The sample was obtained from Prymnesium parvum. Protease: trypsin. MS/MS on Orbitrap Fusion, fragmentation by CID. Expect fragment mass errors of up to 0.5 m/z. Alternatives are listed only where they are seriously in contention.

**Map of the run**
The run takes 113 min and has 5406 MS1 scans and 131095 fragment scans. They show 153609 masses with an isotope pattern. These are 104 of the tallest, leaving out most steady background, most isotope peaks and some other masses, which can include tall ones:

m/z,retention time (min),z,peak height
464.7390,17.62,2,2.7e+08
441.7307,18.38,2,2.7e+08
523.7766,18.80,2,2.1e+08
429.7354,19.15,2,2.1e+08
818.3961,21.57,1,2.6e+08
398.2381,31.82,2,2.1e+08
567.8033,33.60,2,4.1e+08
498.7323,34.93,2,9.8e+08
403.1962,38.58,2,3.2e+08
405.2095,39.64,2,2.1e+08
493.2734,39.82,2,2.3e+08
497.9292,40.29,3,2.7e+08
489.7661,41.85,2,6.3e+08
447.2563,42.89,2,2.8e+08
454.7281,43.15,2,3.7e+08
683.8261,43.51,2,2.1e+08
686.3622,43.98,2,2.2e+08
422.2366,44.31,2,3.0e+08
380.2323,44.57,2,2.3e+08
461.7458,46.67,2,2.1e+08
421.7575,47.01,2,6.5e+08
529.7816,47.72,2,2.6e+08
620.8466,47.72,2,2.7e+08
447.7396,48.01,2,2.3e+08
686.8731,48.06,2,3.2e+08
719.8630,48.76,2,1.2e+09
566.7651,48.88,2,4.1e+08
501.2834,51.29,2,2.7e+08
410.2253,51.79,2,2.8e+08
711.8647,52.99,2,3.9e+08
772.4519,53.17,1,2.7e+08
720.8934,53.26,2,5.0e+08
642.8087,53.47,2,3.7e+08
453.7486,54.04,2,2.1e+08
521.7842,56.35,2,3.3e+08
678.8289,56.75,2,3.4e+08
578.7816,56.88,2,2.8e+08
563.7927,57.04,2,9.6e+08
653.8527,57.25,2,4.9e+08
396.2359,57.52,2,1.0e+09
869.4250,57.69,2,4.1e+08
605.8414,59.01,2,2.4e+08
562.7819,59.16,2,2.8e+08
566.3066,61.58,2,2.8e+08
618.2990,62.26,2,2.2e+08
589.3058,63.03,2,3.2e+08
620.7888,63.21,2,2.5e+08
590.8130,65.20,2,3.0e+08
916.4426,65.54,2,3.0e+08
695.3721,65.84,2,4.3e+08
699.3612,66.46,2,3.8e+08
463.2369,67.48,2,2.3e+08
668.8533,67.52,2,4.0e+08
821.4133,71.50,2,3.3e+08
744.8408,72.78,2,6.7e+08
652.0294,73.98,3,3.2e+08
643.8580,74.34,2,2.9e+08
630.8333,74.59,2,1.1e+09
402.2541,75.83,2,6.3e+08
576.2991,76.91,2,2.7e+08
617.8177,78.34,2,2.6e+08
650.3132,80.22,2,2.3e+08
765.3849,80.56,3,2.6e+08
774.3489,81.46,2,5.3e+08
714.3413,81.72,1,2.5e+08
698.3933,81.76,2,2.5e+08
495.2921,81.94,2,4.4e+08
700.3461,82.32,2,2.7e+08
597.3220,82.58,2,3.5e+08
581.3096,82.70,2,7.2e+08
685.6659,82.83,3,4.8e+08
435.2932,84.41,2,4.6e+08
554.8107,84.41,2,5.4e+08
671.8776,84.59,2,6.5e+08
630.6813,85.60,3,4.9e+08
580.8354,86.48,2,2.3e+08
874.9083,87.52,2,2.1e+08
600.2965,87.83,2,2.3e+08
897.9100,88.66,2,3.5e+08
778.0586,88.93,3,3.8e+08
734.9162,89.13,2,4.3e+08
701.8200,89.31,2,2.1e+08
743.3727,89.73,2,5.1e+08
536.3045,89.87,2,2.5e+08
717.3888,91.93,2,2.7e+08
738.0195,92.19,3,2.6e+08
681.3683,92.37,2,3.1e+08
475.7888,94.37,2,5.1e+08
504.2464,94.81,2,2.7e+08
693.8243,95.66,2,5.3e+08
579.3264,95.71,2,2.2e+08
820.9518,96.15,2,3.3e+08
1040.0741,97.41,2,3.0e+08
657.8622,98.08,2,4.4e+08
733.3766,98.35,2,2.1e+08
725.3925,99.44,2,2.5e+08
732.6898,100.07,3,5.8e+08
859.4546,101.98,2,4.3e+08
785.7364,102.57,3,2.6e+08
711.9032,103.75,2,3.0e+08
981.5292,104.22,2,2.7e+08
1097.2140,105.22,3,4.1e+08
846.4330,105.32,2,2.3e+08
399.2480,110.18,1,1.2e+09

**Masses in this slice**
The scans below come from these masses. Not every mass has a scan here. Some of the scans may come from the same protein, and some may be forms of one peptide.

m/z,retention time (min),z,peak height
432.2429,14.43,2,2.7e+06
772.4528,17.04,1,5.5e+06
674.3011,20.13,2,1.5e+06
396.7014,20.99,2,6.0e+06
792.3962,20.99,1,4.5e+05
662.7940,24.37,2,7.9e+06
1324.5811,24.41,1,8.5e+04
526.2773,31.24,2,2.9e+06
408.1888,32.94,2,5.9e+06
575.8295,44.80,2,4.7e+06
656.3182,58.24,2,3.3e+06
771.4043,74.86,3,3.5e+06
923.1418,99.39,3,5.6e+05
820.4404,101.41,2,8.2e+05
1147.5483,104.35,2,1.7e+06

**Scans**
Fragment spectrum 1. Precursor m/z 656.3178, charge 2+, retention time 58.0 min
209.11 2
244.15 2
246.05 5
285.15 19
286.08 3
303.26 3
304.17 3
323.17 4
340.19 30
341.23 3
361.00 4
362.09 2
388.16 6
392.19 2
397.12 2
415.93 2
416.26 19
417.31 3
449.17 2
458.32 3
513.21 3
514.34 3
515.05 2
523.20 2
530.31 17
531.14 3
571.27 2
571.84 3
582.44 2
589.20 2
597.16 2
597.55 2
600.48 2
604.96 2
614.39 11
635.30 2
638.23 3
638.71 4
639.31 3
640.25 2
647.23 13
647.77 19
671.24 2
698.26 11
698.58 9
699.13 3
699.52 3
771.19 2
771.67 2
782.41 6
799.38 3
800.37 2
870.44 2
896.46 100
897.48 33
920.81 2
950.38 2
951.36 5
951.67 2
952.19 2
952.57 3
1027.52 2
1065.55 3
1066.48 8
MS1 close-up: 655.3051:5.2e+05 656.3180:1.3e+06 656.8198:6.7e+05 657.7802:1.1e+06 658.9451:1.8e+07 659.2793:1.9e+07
Putative peptide: GLNMPTPAPEER
Chance of being right: 99%
Ion assignments:
- y2 +ER, 304.17
- y4 +PE, 530.31
- y6 +PA, 698.26
- y7 +T, 799.38
- y8 +P, 896.46
- y9 +M, 1027.52
- y9^2, 514.34
- b3 +GLN, 285.15
- b4 +M, 416.26
- b6 +PT, 614.39
- a4, 388.16
- parent-18^2, 647.23
- b4 13C, 417.31
- y4 13C, 531.14
- y8 13C, 897.48

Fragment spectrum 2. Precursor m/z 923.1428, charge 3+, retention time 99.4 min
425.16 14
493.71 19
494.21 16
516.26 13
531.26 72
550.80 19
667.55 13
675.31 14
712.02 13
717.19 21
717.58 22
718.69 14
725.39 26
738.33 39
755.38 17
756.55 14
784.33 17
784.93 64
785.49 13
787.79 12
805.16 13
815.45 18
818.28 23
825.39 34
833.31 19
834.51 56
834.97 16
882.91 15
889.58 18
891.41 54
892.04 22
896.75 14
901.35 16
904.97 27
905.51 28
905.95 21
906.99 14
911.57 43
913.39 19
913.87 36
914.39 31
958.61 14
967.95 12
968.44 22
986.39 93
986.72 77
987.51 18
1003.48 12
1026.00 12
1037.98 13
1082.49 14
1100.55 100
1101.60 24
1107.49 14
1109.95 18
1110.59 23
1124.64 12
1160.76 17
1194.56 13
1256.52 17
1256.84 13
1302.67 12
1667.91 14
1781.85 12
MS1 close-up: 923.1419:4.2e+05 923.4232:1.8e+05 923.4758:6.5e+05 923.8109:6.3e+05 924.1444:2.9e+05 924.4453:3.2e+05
Putative peptide: ELAIINGTLKEEEAGVNPATWGNAAAK
Chance of being right: 90%
Ion assignments:
- y6, 531.26
- y7 +W, 717.58
- y8 +T, 818.28
- y9 +A, 889.58
- y10 +P, 986.39
- y10^2, 493.71
- y11 +N, 1100.55
- y11^2, 550.80
- y13 +GV, 1256.52
- b15^2, 784.93
- b16 +V, 1667.91
- b16^2, 834.51
- b17 +N, 1781.85
- b17^2, 891.41
- b20^2 +PAT, 1026.00
- y10-18, 968.44
- y11-18, 1082.49
- b13-18^2, 712.02
- b16-18^2, 825.39
- y11 13C, 1101.60

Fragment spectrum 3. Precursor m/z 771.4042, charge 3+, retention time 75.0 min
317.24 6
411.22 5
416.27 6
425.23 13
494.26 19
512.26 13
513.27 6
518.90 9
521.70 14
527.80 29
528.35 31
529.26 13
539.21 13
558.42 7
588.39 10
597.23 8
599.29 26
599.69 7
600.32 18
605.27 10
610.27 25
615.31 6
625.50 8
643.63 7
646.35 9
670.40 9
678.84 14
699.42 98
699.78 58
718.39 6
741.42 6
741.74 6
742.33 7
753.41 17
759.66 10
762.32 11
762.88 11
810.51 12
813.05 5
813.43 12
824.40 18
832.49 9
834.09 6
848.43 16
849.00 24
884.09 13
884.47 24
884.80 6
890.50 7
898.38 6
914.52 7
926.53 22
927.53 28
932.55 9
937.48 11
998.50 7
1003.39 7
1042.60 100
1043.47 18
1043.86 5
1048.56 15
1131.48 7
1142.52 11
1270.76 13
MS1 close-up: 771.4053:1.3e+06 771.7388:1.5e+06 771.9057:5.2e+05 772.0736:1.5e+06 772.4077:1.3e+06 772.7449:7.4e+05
Putative peptide: TDPFGGAKPVATKPIEDGVDGLK
Chance of being right: 90%
Ion assignments:
- y3 +GLK, 317.24
- y6 +GVD, 588.39
- y8 +ED, 832.49
- y10 +PI, 1042.60
- y16^2, 834.09
- y18^2 +GA, 898.38
- y18^3, 599.29
- y19^2 +G, 926.53
- y21^2 +PF, 1048.56
- y21^3, 699.42
- b7, 646.35
- b12, 1142.52
- b13 +K, 1270.76
- b20^2, 998.50
- y9-18, 927.53
- b11-18^2, 512.26
- b11^2 or y10^2, 521.70
- y10 13C, 1043.47

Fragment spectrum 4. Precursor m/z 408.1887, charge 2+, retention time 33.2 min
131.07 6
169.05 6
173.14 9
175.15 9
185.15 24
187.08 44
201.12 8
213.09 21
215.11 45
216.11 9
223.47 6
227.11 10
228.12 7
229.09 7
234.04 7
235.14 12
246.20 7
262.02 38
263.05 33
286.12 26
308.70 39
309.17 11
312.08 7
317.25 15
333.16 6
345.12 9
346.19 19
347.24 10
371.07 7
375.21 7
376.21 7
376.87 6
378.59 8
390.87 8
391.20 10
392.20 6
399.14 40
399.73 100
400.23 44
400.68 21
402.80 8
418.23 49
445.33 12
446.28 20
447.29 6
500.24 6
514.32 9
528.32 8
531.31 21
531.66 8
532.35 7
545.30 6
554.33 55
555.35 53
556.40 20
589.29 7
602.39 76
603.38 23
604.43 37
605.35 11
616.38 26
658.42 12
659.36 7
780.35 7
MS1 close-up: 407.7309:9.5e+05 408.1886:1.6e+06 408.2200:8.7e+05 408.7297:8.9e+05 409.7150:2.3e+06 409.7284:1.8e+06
Putative peptide: unknown

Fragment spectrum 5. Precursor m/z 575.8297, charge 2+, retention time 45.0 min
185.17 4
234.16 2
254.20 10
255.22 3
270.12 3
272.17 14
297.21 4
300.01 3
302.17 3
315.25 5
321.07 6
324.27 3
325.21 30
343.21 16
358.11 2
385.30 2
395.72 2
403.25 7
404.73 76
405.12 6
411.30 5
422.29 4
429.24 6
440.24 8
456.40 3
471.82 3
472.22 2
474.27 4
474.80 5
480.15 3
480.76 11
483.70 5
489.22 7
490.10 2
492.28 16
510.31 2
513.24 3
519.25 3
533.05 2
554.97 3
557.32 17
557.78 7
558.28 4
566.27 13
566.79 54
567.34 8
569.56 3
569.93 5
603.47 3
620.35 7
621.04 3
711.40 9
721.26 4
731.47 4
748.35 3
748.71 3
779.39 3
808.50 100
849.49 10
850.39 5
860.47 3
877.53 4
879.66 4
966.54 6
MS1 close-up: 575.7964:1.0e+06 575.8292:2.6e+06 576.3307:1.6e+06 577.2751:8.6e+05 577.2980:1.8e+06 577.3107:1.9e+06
Putative peptide: LASAPPGTPIAR
Chance of being right: 99%
Ion assignments:
- y4, 456.40
- y5 +T, 557.32
- y7 +PG, 711.40
- y8 +P, 808.50
- y8^2, 404.73
- y10 +SA, 966.54
- b2 +LA, 185.17
- b3 +S, 272.17
- b4 +A, 343.21
- b5 +P, 440.24
- b3-18, 254.20
- b4-18, 325.21
- b5-18, 422.29
- a4, 315.25
- a10, 877.53
- parent-18^2, 566.79

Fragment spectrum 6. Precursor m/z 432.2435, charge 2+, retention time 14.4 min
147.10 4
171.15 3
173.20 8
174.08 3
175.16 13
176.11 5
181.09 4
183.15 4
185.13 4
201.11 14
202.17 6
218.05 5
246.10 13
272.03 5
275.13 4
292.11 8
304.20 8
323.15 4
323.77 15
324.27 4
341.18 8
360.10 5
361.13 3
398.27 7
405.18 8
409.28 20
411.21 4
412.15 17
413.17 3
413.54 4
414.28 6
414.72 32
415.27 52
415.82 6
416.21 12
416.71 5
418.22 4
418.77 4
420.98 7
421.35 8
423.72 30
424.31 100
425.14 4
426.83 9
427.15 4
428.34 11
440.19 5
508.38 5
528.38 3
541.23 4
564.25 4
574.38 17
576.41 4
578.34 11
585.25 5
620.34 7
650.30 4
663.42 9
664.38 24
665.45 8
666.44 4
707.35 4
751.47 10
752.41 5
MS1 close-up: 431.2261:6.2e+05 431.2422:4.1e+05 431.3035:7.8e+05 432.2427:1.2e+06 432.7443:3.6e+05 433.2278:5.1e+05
Putative peptide: not identified

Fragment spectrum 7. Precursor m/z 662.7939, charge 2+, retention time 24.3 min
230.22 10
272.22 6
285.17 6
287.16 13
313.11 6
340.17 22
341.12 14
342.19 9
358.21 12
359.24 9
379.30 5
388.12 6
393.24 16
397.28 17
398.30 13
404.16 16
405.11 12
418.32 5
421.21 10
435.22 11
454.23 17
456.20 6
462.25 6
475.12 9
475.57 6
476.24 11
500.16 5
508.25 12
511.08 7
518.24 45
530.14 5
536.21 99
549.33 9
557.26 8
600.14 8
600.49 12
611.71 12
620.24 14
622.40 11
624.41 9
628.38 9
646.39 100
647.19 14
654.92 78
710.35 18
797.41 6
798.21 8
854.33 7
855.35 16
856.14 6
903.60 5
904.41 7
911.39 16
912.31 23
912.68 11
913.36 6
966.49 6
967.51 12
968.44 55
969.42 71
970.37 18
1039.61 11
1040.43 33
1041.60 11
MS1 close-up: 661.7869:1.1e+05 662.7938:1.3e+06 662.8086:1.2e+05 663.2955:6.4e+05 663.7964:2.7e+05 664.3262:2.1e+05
Putative peptide: TGGAAGGGSSFAGGDR
Chance of being right: 90%
Ion assignments:
- y4, 404.16
- y5 +A, 475.12
- y6 +F, 622.40
- y11, 967.51
- b4, 287.16
- b5 +A, 358.21
- y2-18, 272.22
- y9-18^2, 418.32
- b5-18, 340.17
- b6-18, 397.28
- b7-18, 454.23
- b12-17, 904.41

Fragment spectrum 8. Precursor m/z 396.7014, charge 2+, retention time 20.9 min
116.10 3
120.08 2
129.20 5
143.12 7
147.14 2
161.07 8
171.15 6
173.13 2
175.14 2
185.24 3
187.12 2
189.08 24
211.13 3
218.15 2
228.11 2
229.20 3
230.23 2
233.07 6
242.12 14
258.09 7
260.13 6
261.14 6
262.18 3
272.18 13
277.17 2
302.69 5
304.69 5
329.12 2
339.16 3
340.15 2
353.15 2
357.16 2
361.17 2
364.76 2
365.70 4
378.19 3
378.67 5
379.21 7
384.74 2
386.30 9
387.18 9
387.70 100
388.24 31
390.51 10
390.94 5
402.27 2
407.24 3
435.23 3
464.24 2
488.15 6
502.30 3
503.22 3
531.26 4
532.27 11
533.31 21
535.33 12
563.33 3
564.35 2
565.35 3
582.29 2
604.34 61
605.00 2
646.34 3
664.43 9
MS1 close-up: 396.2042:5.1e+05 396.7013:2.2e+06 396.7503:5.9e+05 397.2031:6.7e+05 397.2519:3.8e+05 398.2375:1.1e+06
Putative peptide: STAFNPR
Chance of being right: 99%
Ion assignments:
- y1 +R, 175.14
- y2 +P, 272.18
- y3 +N, 386.30
- y4 +F, 533.31
- y5 +A, 604.34
- b2 +ST, 189.08
- b3 +A, 260.13
- b4 +F, 407.24
- b2-18, 171.15
- b3-18, 242.12
- a2, 161.07
- a4, 379.21
- parent-18^2, 387.70
- Imm-F, 120.08

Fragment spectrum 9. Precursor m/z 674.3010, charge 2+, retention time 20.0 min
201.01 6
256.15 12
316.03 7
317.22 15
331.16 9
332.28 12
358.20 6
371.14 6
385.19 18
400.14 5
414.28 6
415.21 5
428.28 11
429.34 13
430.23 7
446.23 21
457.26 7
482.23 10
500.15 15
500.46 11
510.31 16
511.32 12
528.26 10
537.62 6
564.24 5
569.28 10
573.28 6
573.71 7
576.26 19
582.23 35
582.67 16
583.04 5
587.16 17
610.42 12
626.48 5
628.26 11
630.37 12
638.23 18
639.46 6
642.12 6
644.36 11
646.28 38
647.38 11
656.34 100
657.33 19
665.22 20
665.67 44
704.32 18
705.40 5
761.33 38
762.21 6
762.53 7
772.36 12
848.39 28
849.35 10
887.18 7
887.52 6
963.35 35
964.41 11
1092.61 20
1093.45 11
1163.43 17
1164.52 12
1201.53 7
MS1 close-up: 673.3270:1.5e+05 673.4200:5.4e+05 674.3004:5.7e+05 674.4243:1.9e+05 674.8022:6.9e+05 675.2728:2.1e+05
Putative peptide: ALAEDSGGADEGGAK
Chance of being right: 99%
Ion assignments:
- y4, 332.28
- y6 +DE, 576.26
- y8 +GA, 704.32
- y9 +G, 761.33
- y10 +S, 848.39
- y11 +D, 963.35
- y13 +AE, 1163.43
- y13^2, 582.23
- b3 +ALA, 256.15
- b4 +E, 385.19
- b5 +D, 500.15
- b6 +S, 587.16
- b7 +G, 644.36
- b9 +GA, 772.36
- b10 +D, 887.52
- b14, 1201.53
- y13-18^2, 573.28
- b5-18, 482.23
- b6-18, 569.28
- parent-18^2, 665.67
- y8 13C, 705.40
- y9 13C, 762.21
- y10 13C, 849.35
- y11 13C, 964.41
- y13 13C, 1164.52

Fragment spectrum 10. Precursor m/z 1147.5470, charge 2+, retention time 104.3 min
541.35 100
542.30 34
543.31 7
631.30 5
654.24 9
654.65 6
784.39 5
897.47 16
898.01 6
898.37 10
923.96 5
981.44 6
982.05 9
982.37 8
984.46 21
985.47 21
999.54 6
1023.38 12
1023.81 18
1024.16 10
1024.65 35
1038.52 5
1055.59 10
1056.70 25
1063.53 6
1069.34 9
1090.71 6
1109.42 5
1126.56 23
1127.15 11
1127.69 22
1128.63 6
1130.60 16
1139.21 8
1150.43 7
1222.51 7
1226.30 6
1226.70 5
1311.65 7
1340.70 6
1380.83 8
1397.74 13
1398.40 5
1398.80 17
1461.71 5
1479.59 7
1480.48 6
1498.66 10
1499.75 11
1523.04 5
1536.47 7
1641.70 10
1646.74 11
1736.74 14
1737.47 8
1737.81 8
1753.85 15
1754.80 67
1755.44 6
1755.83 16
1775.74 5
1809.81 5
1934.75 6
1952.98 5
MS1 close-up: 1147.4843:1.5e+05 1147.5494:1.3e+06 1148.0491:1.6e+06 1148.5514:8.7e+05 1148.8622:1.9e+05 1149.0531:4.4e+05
Putative peptide: TMSLSEFTGDVAASNELPTAPR
Chance of being right: 90%
Ion assignments:
- y5, 541.35
- y6 +L, 654.24
- y9 +SNE, 984.46
- y10 +A, 1055.59
- y11 +A, 1126.56
- y13 +DV, 1340.70
- y14 +G, 1397.74
- y15 +T, 1498.66
- b10, 1069.34
- b17, 1753.85
- y10-17, 1038.52
- b6-18, 631.30
- b11-18, 1150.43
- b12-17, 1222.51
- b17-17, 1736.74
- b8 or y8, 897.47
- y5 13C, 542.30
- y15 13C, 1499.75

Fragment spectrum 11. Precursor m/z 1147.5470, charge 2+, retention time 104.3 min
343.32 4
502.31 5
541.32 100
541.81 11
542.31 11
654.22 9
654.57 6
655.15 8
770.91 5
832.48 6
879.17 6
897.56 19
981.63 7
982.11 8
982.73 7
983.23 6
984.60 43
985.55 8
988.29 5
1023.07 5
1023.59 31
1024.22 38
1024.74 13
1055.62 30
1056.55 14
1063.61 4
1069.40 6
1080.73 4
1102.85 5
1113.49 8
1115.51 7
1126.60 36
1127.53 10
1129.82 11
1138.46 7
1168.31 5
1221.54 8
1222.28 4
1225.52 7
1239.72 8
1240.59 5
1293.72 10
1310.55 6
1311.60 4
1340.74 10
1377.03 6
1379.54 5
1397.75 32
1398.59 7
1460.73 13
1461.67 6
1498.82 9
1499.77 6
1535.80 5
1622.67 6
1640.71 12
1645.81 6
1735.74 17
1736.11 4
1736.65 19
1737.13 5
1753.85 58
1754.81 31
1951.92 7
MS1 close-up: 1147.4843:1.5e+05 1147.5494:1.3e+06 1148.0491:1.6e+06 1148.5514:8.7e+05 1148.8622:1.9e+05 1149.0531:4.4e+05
Same precursor as scan 10 and at about the same time. Shared peaks include that scan's y5, y6, y9, y10, y11, y13, y14 and y15.
Putative peptide: TMSLSEFTGDVAASNELPTAPR
Chance of being right: 99%
Ion assignments:
- y3 +APR, 343.32
- y5 +PT, 541.32
- y6 +L, 654.57
- y8 +NE, 897.56
- y9 +S, 984.60
- y10 +A, 1055.62
- y11 +A, 1126.60
- y13 +DV, 1340.74
- y14 +G, 1397.75
- y15 +T, 1498.82
- y16 +F, 1645.81
- y19^2 +LSE, 988.29
- b10, 1069.40
- b12 +VA, 1239.72
- b13 +A, 1310.55
- b16 +SNE, 1640.71
- b17 +L, 1753.85
- b19 +PT, 1951.92
- y17-18^2, 879.17
- b5-18, 502.31
- b12-18, 1221.54
- b14-18, 1379.54
- b16-18, 1622.67
- b17-18, 1735.74
- y9 13C, 985.55
- y10 13C, 1056.55
- y11 13C, 1127.53
- b12 13C, 1240.59
- b13 13C, 1311.60
- y14 13C, 1398.59
- y15 13C, 1499.77
- b17 13C, 1754.81

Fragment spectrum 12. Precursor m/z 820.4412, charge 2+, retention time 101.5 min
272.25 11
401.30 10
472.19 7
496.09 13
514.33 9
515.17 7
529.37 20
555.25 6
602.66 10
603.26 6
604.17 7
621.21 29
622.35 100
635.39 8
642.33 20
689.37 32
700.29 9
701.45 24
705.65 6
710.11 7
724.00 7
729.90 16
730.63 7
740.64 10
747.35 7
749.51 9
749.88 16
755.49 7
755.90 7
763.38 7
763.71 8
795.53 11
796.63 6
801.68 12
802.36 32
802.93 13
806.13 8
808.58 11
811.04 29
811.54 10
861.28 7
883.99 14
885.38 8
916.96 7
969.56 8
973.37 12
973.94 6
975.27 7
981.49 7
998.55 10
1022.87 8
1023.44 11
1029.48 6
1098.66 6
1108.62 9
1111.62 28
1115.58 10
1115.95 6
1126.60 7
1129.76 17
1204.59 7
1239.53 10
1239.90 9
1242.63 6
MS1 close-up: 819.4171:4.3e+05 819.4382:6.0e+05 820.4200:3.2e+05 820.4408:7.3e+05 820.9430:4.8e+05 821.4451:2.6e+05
Putative peptide: ANVLLC(+57.02)DVLIQEPR
Chance of being right: 99%
Ion assignments:
- y2 +PR, 272.25
- y3 +E, 401.30
- y4 +Q, 529.37
- y5 +I, 642.33
- y6 +L, 755.49
- y8 +DV, 969.56
- y9 +C(+57.02), 1129.76
- y10 +L, 1242.63
- b8, 885.38
- b9 +L, 998.55
- b10 +I, 1111.62
- b11 +Q, 1239.53
- b9-17, 981.49
- parent-18^2, 811.54

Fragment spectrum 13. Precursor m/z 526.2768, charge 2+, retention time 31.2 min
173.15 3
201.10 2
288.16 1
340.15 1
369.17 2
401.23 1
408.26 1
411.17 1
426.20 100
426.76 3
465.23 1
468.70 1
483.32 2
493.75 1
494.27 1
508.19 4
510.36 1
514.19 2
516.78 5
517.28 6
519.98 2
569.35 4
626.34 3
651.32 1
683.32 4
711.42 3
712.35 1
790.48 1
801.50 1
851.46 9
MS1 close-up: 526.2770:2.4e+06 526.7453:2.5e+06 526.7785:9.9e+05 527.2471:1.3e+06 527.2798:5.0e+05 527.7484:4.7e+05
Putative peptide: SLPAGGPAPER
Chance of being right: 99%
Ion assignments:
- y3 +PER, 401.23
- y5 +PA, 569.35
- y6 +G, 626.34
- y7 +G, 683.32
- y9 +PA, 851.46
- b2 +SL, 201.10
- b5 +PAG, 426.20
- b6 +G, 483.32
- b8 +PA, 651.32
- a2, 173.15
- parent-18^2, 517.28

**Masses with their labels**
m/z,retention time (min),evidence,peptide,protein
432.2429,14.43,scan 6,unknown,-
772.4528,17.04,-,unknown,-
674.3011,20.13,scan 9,ALAEDSGGADEGGAK,Branchpoint-bridging protein (A0AB34IDP9)
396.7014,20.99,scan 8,STAFNPR,Uncharacterized protein (A0AB34IQU1)
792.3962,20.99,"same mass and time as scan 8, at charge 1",STAFNPR,Uncharacterized protein (A0AB34IQU1)
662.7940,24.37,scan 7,TGGAAGGGSSFAGGDR,Uncharacterized protein (A0AB34IQU1)
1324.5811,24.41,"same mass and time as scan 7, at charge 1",TGGAAGGGSSFAGGDR,Uncharacterized protein (A0AB34IQU1)
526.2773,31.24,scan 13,SLPAGGPAPER,Uncharacterized protein (A0AB34IQU1)
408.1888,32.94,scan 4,unknown,-
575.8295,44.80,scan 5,LASAPPGTPIAR,Uncharacterized protein (A0AB34IQU1)
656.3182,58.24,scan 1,GLNMPTPAPEER,Uncharacterized protein (A0AB34IQU1)
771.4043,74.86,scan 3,TDPFGGAKPVATKPIEDGVDGLK,Uncharacterized protein (A0AB34IQU1)
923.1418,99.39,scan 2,ELAIINGTLKEEEAGVNPATWGNAAAK,Branchpoint-bridging protein (A0AB34IDP9)
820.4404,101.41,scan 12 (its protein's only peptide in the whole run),ANVLLC(+57.02)DVLIQEPR,Endoplasmic reticulum resident protein 29 C-terminal domain-containing protein (A0AB34IYP8) (rests on one peptide)
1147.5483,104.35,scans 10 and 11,TMSLSEFTGDVAASNELPTAPR,Uncharacterized protein (A0AB34IQU1)

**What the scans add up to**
- Scans 1, 3, 5, 7, 8, 10, 11 and 13: 7 peptides of Uncharacterized protein (AB1Y20_008353, A0AB34IQU1). These scans cover residues 8-29, 83-98, 161-179, 263-273 and 297-331 of its 331 residues.
- Scans 2 and 9: 2 peptides of Branchpoint-bridging protein (AB1Y20_014541, A0AB34IDP9). These scans cover residues 60-74 and 295-321 of its 513 residues.